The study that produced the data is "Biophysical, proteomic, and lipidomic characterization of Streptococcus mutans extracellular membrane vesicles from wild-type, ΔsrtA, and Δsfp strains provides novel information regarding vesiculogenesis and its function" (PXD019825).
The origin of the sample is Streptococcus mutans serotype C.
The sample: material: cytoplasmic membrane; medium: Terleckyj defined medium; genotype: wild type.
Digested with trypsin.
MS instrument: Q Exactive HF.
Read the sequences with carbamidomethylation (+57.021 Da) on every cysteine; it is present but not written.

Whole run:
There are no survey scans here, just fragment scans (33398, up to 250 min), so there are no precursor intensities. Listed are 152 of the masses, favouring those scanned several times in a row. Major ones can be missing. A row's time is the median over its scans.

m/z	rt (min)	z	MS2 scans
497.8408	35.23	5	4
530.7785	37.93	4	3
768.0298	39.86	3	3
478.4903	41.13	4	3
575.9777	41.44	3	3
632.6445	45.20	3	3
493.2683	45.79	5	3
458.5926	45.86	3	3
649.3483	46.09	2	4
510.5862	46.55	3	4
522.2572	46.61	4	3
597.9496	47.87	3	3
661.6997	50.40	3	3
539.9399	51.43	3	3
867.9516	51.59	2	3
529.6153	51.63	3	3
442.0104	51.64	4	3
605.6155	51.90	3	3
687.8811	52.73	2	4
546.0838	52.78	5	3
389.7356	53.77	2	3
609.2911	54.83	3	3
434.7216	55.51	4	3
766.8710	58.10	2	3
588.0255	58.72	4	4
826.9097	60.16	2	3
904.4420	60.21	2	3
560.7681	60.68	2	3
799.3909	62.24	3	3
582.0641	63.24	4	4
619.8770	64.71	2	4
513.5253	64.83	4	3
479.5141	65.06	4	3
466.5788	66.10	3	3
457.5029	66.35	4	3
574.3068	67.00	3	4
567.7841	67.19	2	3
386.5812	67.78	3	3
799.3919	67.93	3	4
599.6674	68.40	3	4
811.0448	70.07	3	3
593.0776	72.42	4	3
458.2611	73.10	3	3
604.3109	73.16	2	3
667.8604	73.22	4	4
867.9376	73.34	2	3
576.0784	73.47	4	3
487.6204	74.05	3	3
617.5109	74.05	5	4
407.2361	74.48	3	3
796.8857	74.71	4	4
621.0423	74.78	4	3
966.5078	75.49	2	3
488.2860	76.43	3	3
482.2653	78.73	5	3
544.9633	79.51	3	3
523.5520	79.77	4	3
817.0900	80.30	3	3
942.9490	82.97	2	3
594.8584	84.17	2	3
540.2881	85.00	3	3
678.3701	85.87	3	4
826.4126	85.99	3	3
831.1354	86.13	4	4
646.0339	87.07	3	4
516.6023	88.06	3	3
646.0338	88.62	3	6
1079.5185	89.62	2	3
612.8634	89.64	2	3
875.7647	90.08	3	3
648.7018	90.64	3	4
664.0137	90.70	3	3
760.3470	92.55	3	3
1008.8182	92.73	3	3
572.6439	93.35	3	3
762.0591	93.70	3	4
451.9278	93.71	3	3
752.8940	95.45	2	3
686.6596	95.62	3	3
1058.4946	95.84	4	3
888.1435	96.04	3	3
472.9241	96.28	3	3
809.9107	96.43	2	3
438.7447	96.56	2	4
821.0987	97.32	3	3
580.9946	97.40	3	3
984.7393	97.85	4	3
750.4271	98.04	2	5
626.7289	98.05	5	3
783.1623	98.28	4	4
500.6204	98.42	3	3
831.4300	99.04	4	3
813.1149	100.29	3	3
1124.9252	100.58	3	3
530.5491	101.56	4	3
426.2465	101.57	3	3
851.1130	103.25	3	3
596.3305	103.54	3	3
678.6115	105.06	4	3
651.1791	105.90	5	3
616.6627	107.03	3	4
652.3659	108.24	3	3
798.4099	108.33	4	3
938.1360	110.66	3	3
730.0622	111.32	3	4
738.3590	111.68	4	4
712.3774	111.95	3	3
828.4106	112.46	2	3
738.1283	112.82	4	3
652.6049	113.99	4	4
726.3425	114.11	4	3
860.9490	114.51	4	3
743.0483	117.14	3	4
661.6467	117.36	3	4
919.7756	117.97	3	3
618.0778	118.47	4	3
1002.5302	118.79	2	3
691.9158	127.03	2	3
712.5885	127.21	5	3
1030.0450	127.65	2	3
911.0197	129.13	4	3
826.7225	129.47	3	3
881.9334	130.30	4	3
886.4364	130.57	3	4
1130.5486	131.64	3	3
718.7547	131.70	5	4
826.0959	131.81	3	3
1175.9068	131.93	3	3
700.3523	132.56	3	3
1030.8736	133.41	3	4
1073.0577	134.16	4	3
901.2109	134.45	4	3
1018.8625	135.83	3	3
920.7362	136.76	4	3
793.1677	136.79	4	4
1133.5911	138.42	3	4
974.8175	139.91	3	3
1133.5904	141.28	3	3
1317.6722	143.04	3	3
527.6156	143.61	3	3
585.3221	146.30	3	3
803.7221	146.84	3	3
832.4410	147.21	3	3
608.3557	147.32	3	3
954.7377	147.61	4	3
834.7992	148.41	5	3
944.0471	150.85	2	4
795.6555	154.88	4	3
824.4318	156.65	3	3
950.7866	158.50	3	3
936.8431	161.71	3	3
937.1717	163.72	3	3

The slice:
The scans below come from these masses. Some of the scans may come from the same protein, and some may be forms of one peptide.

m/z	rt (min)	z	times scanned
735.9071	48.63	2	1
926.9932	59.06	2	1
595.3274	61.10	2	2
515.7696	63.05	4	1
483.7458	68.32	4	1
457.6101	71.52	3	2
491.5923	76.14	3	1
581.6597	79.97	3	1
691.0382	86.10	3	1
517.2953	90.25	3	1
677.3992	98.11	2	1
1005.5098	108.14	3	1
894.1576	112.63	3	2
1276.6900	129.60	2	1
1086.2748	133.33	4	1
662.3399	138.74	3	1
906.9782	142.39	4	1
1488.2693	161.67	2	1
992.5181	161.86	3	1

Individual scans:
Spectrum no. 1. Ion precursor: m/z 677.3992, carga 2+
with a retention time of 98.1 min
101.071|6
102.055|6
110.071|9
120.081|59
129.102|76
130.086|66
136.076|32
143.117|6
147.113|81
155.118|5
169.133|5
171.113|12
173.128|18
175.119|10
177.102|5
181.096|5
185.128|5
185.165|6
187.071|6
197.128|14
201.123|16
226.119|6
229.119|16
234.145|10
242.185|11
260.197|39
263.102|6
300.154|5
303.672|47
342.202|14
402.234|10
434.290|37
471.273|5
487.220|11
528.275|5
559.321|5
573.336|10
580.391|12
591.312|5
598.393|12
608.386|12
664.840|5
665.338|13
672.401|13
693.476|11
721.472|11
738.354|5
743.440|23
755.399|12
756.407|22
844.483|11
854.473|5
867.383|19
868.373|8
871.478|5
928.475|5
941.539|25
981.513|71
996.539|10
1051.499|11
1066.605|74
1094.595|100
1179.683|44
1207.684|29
Best hit: (pyro)-QIFDLRPAGIIK
Reliability: 0.90
Source protein: S-adenosylmethionine synthase (metK, Q8DT23)
Peak labels: 101.071 = imm. Q | 120.081 = imm. F | 129.102 = y1-H2O | 130.086 = y1-NH3 | 143.117 = int. GI-CO | 147.113 = y1 | 171.113 = int. GI | 197.128 = a2 | 226.119 = int. PAG | 242.185 = y2-H2O | 260.197 = y2 | 263.102 = int. FD | 434.290 = y8²⁺ | 487.220 = b4 | 598.393 = y6 | 756.407 = b6 | 981.513 = b9 | 1066.605 = a10 | 1094.595 = b10 | 1179.683 = a11 | 1207.684 = b11
Looks chimeric with: IDLIATGFGEAPTAVNQAIK [z=3] - 229.119 = b2 | 342.202 = b3 | 573.336 = y5 | 672.401 = y6 | 743.440 = y7 | 844.483 = y8 | 941.539 = y9

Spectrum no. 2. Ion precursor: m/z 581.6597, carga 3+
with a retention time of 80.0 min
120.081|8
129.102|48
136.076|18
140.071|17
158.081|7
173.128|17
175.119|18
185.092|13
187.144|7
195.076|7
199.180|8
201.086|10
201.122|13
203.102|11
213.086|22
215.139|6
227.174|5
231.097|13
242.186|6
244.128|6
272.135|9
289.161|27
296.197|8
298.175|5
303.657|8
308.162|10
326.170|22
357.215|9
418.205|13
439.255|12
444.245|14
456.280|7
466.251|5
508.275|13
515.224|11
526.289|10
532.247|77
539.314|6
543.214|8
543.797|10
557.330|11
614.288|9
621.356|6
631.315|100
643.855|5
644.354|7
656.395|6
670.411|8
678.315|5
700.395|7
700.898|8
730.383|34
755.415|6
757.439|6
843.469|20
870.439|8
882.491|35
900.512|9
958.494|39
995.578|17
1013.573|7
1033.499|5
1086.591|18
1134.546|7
Best hit: ETILSIKDLVVNENR
Reliability: 0.99
Source protein: ABC transporter ATP-binding protein (IGS65_002670, A0AAX1K4I4)
Peak labels: 173.128 = int. LS-CO | 175.119 = y1 | 187.144 = int. TI-CO | 199.180 = int. IL-CO | 201.122 = int. LS | 203.102 = a2 | 213.086 = b2-H2O | 215.139 = int. TI | 227.174 = int. IL | 231.097 = b2 | 242.186 = int. IK | 244.128 = int. KD | 272.135 = y2-NH3 | 289.161 = y2 | 326.170 = b3-H2O | 357.215 = int. IKD | 418.205 = y3 | 439.255 = b4-H2O | 444.245 = int. SIKD | 456.280 = int. KDLV | 515.224 = y4-NH3 | 526.289 = b5-H2O | 532.247 = y4 | 543.797 = y9²⁺ | 614.288 = y5-NH3 | 631.315 = y5 | 643.855 = y11²⁺ | 644.354 = y11²⁺ iso1 | 700.395 = y12²⁺ | 700.898 = y12²⁺ iso1 | 730.383 = y6 | 843.469 = y7 | 882.491 = b8-H2O | 958.494 = y8 | 995.578 = b9-H2O | 1086.591 = y9

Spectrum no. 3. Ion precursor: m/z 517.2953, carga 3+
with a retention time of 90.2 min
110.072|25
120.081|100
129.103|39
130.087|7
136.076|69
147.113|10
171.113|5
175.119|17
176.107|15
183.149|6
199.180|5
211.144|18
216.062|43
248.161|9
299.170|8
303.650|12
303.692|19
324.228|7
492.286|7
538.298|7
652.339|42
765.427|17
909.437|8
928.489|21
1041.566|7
Best hit: IGQPIIYINSLYR
Reliability: 0.99
Source protein: Uncharacterized protein (Q93D99)
Peak labels: 136.076 = imm. Y | 171.113 = b2 | 175.119 = y1 | 299.170 = b3 | 324.228 = int. PII | 492.286 = b5-NH3 | 538.298 = y4 | 652.339 = y5 | 765.427 = y6 | 928.489 = y7 | 1041.566 = y8

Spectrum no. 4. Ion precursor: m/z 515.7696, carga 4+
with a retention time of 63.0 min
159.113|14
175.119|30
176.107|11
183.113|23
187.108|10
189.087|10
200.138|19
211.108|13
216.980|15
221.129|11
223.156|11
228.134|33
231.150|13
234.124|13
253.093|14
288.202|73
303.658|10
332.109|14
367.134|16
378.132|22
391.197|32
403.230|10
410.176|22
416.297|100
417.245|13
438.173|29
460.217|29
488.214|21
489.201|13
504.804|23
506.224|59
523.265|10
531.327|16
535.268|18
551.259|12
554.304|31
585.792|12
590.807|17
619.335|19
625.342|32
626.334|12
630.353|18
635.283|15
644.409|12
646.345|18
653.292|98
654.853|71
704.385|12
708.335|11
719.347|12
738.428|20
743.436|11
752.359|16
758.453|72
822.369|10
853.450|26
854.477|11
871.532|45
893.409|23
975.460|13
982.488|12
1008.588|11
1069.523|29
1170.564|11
Best hit: KFDDFVANDHINLDLRK
Reliability: 0.99
Source protein: ABC transporter ATP-binding protein (IGS65_002670, A0AAX1K4I4)
Peak labels: 200.138 = y3-NH3²⁺ | 228.134 = int. IN | 253.093 = int. DH | 367.134 = int. NDH | 378.132 = int. FDD | 391.197 = b3 | 416.297 = y3 | 438.173 = int. ANDH | 460.217 = b8-H2O²⁺ | 488.214 = b4-H2O | 489.201 = b4-NH3 | 504.804 = y8²⁺ | 506.224 = b4 | 531.327 = y4 | 619.335 = y10²⁺ | 635.283 = b5-H2O | 644.409 = y5 | 646.345 = y11-NH3²⁺ | 653.292 = b5 | 654.853 = y11²⁺ | 704.385 = y12²⁺ | 752.359 = b6 | 758.453 = y6 | 871.532 = y7 | 1008.588 = y8

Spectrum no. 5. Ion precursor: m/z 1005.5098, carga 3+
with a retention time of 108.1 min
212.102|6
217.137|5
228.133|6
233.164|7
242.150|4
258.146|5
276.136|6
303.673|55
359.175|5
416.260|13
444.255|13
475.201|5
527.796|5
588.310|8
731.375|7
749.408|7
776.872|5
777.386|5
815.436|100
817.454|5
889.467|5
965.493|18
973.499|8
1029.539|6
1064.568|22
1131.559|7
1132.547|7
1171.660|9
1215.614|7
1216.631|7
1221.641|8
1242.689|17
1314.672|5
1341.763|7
Best hit: LFQTVEYWPQGTTFVSVVDPGVGSDRK isolated at M+2
Reliability: 0.60
Source protein: Uncharacterized protein (Q93D99), if the peptide is right
Peak labels: 233.164 = a2 | 731.375 = y14²⁺ | 815.436 = y8 | 973.499 = y19²⁺ | 1029.539 = y10 | 1215.614 = y12

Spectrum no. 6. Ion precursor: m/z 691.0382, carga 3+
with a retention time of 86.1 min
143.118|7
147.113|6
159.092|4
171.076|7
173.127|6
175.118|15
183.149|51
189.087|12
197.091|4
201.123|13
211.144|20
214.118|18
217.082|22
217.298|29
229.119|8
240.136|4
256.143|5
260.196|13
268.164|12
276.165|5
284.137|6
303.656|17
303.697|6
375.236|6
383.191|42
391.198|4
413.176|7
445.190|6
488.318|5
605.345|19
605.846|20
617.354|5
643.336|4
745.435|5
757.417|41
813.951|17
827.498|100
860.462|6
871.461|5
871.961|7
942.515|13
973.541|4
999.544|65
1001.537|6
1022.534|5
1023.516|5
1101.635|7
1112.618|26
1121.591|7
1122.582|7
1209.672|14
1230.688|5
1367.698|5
Best hit: TDIDLPWEKLDKVEELK
Reliability: 0.99
Source protein: S-adenosylmethionine synthase (metK, Q8DT23)
Peak labels: 147.113 = y1 | 159.092 = imm. W | 189.087 = a2 | 217.082 = b2 | 260.196 = y2 | 413.176 = int. PWE | 445.190 = b4 | 617.354 = y5 | 745.435 = y6 | 757.417 = y12²⁺ | 813.951 = y13²⁺ | 860.462 = y7 | 871.461 = y14²⁺ | 871.961 = y14²⁺ iso1 | 973.541 = y8 | 1101.635 = y9 | 1230.688 = y10
Looks chimeric with: VAPLGDPIEISLR [z=2] - 175.118 = y1 | 268.164 = b3 | 375.236 = y3 | 488.318 = y4 | 827.498 = y7 | 942.515 = y8 | 999.544 = y9 | 1112.618 = y10 | 1209.672 = y11

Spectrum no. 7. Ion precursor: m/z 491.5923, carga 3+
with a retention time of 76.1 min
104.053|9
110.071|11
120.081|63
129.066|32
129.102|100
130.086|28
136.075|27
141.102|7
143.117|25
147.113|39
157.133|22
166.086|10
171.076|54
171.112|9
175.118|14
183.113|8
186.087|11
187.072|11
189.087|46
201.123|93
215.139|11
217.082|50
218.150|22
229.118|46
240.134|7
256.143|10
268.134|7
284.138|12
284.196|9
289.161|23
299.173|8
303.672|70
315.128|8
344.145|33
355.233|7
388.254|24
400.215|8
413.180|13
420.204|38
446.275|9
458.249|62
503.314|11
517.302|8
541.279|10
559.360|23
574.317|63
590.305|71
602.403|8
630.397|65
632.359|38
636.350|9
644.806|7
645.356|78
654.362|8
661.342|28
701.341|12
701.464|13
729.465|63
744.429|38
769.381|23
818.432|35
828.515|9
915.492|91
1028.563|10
Against scan 6, this peptide measures about 598.34 Da lighter. The peaks in common include scan 6's b2 and y1. Shifted by that mass, divided by the ion's charge: that scan's y10 to 632.359 (y5 here), y12²⁺ to 458.249 (y7²⁺ here).
Best hit: TDIDLPWEKLDK
Reliability: 0.99
Source protein: S-adenosylmethionine synthase (metK, Q8DT23)
Peak labels: 129.102 = y1-H2O | 130.086 = y1-NH3 | 147.113 = y1 | 189.087 = a2 | 217.082 = b2 | 344.145 = int. DID | 413.180 = int. PWE | 458.249 = y7²⁺ | 503.314 = y4 | 541.279 = int. PWEK | 632.359 = y5 | 654.362 = int. PWEKL | 769.381 = int. PWEKLD | 818.432 = y6 | 915.492 = y7 | 1028.563 = y8
Looks chimeric with: KFGIIAVVAGEGLAK [z=3] - 218.150 = y2 | 388.254 = y4 | 446.275 = b4 | 559.360 = b5 | 574.317 = y6 | 630.397 = b6 | 645.356 = y7 | 729.465 = b7

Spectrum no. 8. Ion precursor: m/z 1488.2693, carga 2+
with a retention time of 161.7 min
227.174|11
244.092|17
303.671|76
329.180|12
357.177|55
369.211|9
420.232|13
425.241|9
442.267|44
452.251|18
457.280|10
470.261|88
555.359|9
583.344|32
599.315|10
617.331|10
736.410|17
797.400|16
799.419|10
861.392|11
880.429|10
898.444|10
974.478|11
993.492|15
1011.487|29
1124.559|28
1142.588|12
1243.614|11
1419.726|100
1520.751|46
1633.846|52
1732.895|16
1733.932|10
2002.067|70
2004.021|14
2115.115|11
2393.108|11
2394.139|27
Best hit: GADILIFDEPTAVLTPSEIQELMTIMK
Reliability: 0.90
Source protein: ABC transporter ATP-binding protein (IGS65_002670, A0AAX1K4I4)
Peak labels: 227.174 = int. IL | 244.092 = b3 | 329.180 = a4 | 357.177 = b4 | 369.211 = int. PTAV | 442.267 = a5 | 452.251 = b5-H2O | 470.261 = b5 | 583.344 = b6 | 736.410 = y6 | 974.478 = b9 | 993.492 = y8 | 1243.614 = b12 | 1419.726 = y12 | 1520.751 = y13 | 1633.846 = y14 | 1732.895 = y15 | 2002.067 = y18

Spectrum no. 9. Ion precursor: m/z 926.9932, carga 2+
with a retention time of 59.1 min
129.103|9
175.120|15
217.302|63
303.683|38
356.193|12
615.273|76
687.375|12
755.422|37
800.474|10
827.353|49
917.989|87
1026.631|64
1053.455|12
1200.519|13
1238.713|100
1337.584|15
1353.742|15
Best hit: EVDRDPDLLIVSQPTR
Reliability: 0.90
Source protein: ABC transporter ATP-binding protein (IGS65_002670, A0AAX1K4I4)
Peak labels: 175.120 = y1 | 356.193 = y3-NH3 | 615.273 = b5 | 687.375 = y6 | 755.422 = y13²⁺ | 800.474 = y7 | 827.353 = b7 | 917.989 = parent-H2O²⁺ | 1026.631 = y9 | 1238.713 = y11 | 1353.742 = y12

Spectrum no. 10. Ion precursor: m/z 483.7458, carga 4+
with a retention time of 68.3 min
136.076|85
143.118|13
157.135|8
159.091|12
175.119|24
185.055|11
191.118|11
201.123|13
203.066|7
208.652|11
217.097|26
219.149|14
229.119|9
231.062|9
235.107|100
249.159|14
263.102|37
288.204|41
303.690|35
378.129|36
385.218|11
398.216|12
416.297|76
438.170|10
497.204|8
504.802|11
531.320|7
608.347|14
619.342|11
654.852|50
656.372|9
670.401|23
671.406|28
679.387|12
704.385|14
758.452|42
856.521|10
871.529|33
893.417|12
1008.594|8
Compared with scan 4, the neutral mass is about 128.10 Da lighter. Recurring here: that scan's y4, y6, y7, y8, y8²⁺, y10²⁺, y11²⁺ and y12²⁺. Moved by the same mass: scan 4's b3 to 263.102 (b2 here), b4 to 378.129 (b3 here).
Best hit: FDDFVANDHINLDLRK
Reliability: 0.99
Source protein: ABC transporter ATP-binding protein (IGS65_002670, A0AAX1K4I4)
Peak labels: 201.123 = int. LD-CO | 203.066 = int. DD-CO | 208.652 = y3²⁺ | 229.119 = int. LD | 231.062 = int. DD | 235.107 = a2 | 263.102 = b2 | 378.129 = b3 | 385.218 = int. DLR | 416.297 = y3 | 438.170 = int. ANDH | 504.802 = y8²⁺ | 531.320 = y4 | 619.342 = y10²⁺ | 654.852 = y11²⁺ | 704.385 = y12²⁺ | 758.452 = y6 | 871.529 = y7 | 893.417 = b15²⁺ | 1008.594 = y8

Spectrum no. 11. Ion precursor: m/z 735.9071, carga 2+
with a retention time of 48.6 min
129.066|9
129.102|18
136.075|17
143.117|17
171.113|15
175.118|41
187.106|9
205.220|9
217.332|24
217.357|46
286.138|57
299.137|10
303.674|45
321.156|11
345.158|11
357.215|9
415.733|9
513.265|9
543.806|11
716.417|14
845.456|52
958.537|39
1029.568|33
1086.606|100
Best hit: GLDVGAIEYIHKR
Reliability: 0.99
Source protein: ABC transporter ATP-binding protein (IGS65_002670, A0AAX1K4I4)
Peak labels: 129.066 = int. GA | 136.075 = imm. Y | 143.117 = a2 | 171.113 = b2 | 175.118 = y1 | 286.138 = b3 | 513.265 = b6 | 543.806 = y9²⁺ | 716.417 = y5 | 845.456 = y6 | 958.537 = y7 | 1029.568 = y8 | 1086.606 = y9

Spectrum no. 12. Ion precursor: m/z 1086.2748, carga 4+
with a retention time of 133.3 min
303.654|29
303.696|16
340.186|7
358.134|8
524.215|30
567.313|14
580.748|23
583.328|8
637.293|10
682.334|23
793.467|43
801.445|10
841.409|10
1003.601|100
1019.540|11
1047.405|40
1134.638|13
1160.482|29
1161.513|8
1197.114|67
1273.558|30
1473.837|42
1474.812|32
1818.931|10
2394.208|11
Best hit: GHHEQDDLDLIGAGDQGLMFGFAVDETPELMPLPISLAHR
Reliability: 0.60
Source protein: S-adenosylmethionine synthase (metK, Q8DT23), if the peptide is right
Peak labels: 340.186 = int. PEL | 358.134 = int. GDQG | 524.215 = b9²⁺ | 580.748 = b10²⁺ | 583.328 = y5 | 637.293 = b11²⁺ | 793.467 = y7 | 1003.601 = y9 | 1047.405 = b9 | 1134.638 = y10 | 1160.482 = b10 | 1273.558 = b11 | 1473.837 = y13 | 1818.931 = y16

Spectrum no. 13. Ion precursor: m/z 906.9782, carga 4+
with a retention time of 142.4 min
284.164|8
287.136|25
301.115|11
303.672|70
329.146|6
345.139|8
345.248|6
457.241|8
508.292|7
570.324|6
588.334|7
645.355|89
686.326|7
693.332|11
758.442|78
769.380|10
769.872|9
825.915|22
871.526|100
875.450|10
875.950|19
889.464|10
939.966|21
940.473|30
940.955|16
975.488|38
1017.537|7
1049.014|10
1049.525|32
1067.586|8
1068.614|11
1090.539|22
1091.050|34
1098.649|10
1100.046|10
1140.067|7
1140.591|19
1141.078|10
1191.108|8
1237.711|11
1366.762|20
Best hit: SAQLGIGMVHQHFMLVEAFTVTENIILGNEVVK
Reliability: 0.90
Source protein: ABC transporter ATP-binding protein (IGS65_002670, A0AAX1K4I4)
Peak labels: 287.136 = b3 | 301.115 = int. GNE | 345.139 = int. TEN | 345.248 = y3 | 457.241 = b5 | 570.324 = b6 | 588.334 = y5 | 645.355 = y6 | 758.442 = y7 | 769.380 = b14²⁺ | 825.915 = b15²⁺ | 871.526 = y8 | 875.450 = b16²⁺ | 875.950 = b16²⁺ iso1 | 939.966 = b17²⁺ | 940.473 = b17²⁺ iso1 | 975.488 = b18²⁺ | 1049.014 = b19²⁺ | 1090.539 = b20-H2O²⁺ | 1098.649 = y10 | 1140.067 = b21-H2O²⁺

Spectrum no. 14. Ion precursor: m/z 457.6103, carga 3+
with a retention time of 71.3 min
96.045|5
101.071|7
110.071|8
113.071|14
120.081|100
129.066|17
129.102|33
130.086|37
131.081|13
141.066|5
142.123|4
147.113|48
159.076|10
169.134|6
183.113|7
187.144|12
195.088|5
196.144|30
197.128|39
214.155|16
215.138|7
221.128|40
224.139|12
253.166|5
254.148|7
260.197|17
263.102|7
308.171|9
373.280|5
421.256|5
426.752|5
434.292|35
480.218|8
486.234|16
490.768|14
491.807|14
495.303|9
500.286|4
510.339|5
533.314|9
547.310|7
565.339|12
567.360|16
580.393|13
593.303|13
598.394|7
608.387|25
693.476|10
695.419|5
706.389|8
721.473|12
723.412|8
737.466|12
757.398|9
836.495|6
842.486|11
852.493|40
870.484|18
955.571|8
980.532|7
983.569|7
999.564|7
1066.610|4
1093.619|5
Relative to scan 1, this peptide measures about 17.03 Da heavier. Shared peaks include scan 1's y1, y2, y6 and y8²⁺.
Best hit: QIFDLRPAGIIK
Reliability: 0.99
Source protein: S-adenosylmethionine synthase (metK, Q8DT23)
Peak labels: 101.071 = a1 | 120.081 = imm. F | 129.066 = int. AG | 129.102 = y1-H2O | 130.086 = y1-NH3 | 147.113 = y1 | 187.144 = y3²⁺ | 214.155 = a2 | 224.139 = b2-H2O | 260.197 = y2 | 263.102 = int. FD | 373.280 = y3 | 434.292 = y8²⁺ | 486.234 = b4-H2O | 490.768 = b9-H2O²⁺ | 491.807 = y9²⁺ | 547.310 = b10-H2O²⁺ | 565.339 = y10²⁺ | 598.394 = y6 | 737.466 = y7-NH3 | 842.486 = a7 | 870.484 = b7 | 980.532 = b9-H2O | 1093.619 = b10-H2O

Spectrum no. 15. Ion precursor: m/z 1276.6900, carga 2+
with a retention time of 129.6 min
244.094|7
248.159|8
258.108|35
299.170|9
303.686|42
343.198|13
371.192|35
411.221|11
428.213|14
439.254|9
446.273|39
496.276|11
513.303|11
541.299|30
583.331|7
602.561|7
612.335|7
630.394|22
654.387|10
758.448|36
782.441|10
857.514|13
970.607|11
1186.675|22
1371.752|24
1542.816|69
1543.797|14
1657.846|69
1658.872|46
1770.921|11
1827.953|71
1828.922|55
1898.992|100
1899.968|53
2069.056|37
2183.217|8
Best hit: AGEIIGIAGIDGNGQSELVQAITGLR
Reliability: 0.98
Source protein: ABC transporter ATP-binding protein (IGS65_002670, A0AAX1K4I4)
Peak labels: 258.108 = b3 | 299.170 = int. VQA | 343.198 = a4 | 371.192 = b4 | 446.273 = y4 | 513.303 = a6 | 541.299 = b6 | 630.394 = y6 | 654.387 = b7 | 758.448 = y7 | 782.441 = b9 | 857.514 = y8 | 970.607 = y9 | 1186.675 = y11 | 1371.752 = y13 | 1542.816 = y15 | 1657.846 = y16 | 1770.921 = y17 | 1827.953 = y18 | 1898.992 = y19

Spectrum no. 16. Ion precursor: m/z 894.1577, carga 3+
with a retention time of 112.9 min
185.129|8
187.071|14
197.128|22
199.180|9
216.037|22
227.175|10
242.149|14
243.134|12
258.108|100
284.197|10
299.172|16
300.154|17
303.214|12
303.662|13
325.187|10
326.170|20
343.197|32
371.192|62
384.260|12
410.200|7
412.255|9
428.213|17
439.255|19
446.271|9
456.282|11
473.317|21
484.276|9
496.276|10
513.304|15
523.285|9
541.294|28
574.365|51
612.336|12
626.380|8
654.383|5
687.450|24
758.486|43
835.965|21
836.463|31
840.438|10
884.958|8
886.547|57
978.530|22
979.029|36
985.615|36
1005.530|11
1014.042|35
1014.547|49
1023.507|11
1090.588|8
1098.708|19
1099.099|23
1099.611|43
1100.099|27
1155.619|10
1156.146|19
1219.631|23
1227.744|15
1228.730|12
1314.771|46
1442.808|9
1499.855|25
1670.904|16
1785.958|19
Relative to scan 15, this peptide measures about 128.09 Da heavier. Shared peaks include scan 15's b3, b4, b6 and b7. Moved by the same mass: that scan's y4 to 574.365 (y5 here), y6 to 758.486 (y7 here), y7 to 886.547 (y8 here), y8 to 985.615 (y9 here), y9 to 1098.708 (y10 here).
Best hit: AGEIIGIAGIDGNGQSELVQAITGLRK
Reliability: 0.99
Source protein: ABC transporter ATP-binding protein (IGS65_002670, A0AAX1K4I4)
Peak labels: 185.129 = int. IA | 187.071 = int. GE | 199.180 = int. II-CO | 227.175 = int. II | 242.149 = int. GIA | 243.134 = int. EI | 258.108 = b3 | 284.197 = int. IIG | 299.172 = int. VQA | 300.154 = int. GEI | 303.214 = y2 | 343.197 = a4 | 371.192 = b4 | 412.255 = int. LVQA | 456.282 = a5 | 473.317 = y4 | 484.276 = b5 | 513.304 = a6 | 523.285 = b6-H2O | 541.294 = b6 | 574.365 = y5 | 654.383 = b7 | 687.450 = y6 | 758.486 = y7 | 835.965 = y16²⁺ | 836.463 = y16²⁺ iso1 | 884.958 = y17-NH3²⁺ | 886.547 = y8 | 978.530 = y19²⁺ | 979.029 = y19²⁺ iso1 | 985.615 = y9 | 1005.530 = y20-NH3²⁺ | 1014.042 = y20²⁺ | 1014.547 = y20²⁺ iso1 | 1090.588 = y22-NH3²⁺ | 1098.708 = y10 | 1099.099 = y22²⁺ | 1227.744 = y11 | 1314.771 = y12 | 1499.855 = y14 | 1670.904 = y16 | 1785.958 = y17

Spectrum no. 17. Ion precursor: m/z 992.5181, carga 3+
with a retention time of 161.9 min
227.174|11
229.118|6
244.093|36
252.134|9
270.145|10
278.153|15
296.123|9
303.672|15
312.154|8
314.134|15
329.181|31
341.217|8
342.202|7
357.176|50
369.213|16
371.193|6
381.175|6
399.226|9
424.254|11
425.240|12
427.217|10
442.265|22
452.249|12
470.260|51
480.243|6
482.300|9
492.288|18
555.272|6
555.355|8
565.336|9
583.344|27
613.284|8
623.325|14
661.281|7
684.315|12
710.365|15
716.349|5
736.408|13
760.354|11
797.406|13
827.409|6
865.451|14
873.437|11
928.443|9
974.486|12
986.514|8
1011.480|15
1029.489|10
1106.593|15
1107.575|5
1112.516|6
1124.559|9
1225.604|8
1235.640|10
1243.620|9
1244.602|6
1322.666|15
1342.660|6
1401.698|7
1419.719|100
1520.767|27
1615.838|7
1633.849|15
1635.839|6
The same neutral mass as scan 8, in a different charge state and at about the same time. The peaks in common include that scan's b5, b6, b9, b12, y6, y12, y13 and y14.
Best hit: GADILIFDEPTAVLTPSEIQELMTIMK
Reliability: 0.99
Source protein: ABC transporter ATP-binding protein (IGS65_002670, A0AAX1K4I4)
Peak labels: 227.174 = int. IL | 229.118 = int. DI | 244.093 = b3 | 252.134 = int. PTA-H2O | 270.145 = int. PTA | 278.153 = y2 | 296.123 = int. PSE-H2O | 314.134 = int. PSE | 329.181 = a4 | 342.202 = int. DIL | 357.176 = b4 | 369.213 = int. PTAV | 371.193 = int. EIQ | 399.226 = int. LTPS | 427.217 = int. PSEI | 442.265 = a5 | 452.249 = b5-H2O | 470.260 = b5 | 482.300 = int. PTAVL | 492.288 = y4 | 565.336 = b6-H2O | 583.344 = b6 | 623.325 = y5 | 684.315 = int. PSEIQE | 710.365 = y12²⁺ | 736.408 = y6 | 865.451 = y7 | 974.486 = b9 | 986.514 = parent-H2O³⁺ | 1106.593 = y9 | 1225.604 = b12-H2O | 1235.640 = y10 | 1243.620 = b12 | 1322.666 = y11 | 1401.698 = y12-H2O | 1419.719 = y12 | 1520.767 = y13 | 1615.838 = y14-H2O | 1633.849 = y14

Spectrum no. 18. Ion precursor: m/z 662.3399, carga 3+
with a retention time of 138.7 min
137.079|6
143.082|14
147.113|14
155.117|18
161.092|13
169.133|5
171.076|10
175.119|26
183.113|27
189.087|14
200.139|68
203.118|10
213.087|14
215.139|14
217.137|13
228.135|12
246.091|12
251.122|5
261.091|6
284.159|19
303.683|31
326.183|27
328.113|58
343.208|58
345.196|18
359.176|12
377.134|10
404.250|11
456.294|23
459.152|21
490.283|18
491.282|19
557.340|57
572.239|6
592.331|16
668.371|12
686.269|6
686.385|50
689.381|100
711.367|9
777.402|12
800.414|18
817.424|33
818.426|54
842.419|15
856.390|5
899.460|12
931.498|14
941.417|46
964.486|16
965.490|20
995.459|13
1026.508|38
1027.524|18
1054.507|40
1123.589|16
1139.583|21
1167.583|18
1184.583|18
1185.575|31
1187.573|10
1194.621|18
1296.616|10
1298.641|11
Best hit: no reliable match

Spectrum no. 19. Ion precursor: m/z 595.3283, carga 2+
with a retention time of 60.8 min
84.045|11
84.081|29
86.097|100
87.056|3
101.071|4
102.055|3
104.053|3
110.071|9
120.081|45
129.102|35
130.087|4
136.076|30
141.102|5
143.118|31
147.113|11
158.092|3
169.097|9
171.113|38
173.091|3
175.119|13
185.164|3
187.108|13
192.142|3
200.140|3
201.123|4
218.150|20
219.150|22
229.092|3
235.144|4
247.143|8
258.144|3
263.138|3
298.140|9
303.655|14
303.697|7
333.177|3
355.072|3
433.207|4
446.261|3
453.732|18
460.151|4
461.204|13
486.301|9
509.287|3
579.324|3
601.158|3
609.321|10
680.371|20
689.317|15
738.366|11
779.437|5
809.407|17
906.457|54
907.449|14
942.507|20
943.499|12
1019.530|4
Best hit: AVIPAEYLDAK
Reliability: 0.99
Source protein: S-adenosylmethionine synthase (metK, Q8DT23)
Peak labels: 84.045 = imm. E-H2O | 84.081 = imm. K-NH3 | 86.097 = imm. L/I | 102.055 = imm. E | 129.102 = y1-H2O | 130.087 = y1-NH3 | 136.076 = imm. Y | 141.102 = int. PA-CO | 143.118 = a2 | 147.113 = y1 | 169.097 = int. PA | 171.113 = b2 | 200.140 = y2-H2O | 201.123 = y2-NH3 | 218.150 = y2 | 298.140 = int. PAE | 333.177 = y3 | 446.261 = y4 | 453.732 = y8²⁺ | 461.204 = int. PAEY | 609.321 = y5 | 689.317 = int. PAEYLD | 738.366 = y6 | 809.407 = y7 | 906.457 = y8

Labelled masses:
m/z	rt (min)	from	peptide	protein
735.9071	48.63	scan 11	GLDVGAIEYIHKR	ABC transporter ATP-binding protein (A0AAX1K4I4)
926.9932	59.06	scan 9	EVDRDPDLLIVSQPTR	ABC transporter ATP-binding protein (A0AAX1K4I4)
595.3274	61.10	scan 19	AVIPAEYLDAK	metK
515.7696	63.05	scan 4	KFDDFVANDHINLDLRK	ABC transporter ATP-binding protein (A0AAX1K4I4)
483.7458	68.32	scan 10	FDDFVANDHINLDLRK	ABC transporter ATP-binding protein (A0AAX1K4I4)
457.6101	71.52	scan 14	QIFDLRPAGIIK	metK
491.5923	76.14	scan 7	TDIDLPWEKLDK	metK
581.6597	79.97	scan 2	ETILSIKDLVVNENR	ABC transporter ATP-binding protein (A0AAX1K4I4)
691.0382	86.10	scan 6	TDIDLPWEKLDKVEELK	metK
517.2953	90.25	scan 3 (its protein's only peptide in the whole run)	IGQPIIYINSLYR	Uncharacterized protein (Q93D99) (rests on one peptide)
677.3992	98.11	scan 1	(pyro)-QIFDLRPAGIIK	metK
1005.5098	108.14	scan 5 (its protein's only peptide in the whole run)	LFQTVEYWPQGTTFVSVVDPGVGSDRK isolated at M+2 (uncertain)	Uncharacterized protein (Q93D99), if the peptide is right (rests on one peptide)
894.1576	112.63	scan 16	AGEIIGIAGIDGNGQSELVQAITGLRK	ABC transporter ATP-binding protein (A0AAX1K4I4)
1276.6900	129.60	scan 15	AGEIIGIAGIDGNGQSELVQAITGLR	ABC transporter ATP-binding protein (A0AAX1K4I4)
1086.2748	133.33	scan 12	GHHEQDDLDLIGAGDQGLMFGFAVDETPELMPLPISLAHR (uncertain)	metK, if the peptide is right
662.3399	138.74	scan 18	unlabelled	-
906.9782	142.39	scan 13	SAQLGIGMVHQHFMLVEAFTVTENIILGNEVVK	ABC transporter ATP-binding protein (A0AAX1K4I4)
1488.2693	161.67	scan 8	GADILIFDEPTAVLTPSEIQELMTIMK	ABC transporter ATP-binding protein (A0AAX1K4I4)
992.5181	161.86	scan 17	GADILIFDEPTAVLTPSEIQELMTIMK	ABC transporter ATP-binding protein (A0AAX1K4I4)

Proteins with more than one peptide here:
- Scans 1, 6, 7, 14 and 19: 4 peptides of S-adenosylmethionine synthase (metK, Q8DT23). These scans cover residues 222-232, 344-355 and 376-392 of its 397 residues. Scan 12 may belong here too.
- Scans 2, 4, 8, 9, 10, 11, 13, 15, 16 and 17: 9 peptides of ABC transporter ATP-binding protein (IGS65_002670, A0AAX1K4I4). These scans cover residues 14-30, 77-109, 159-185, 255-269, 283-309 and 416-444 of its 510 residues.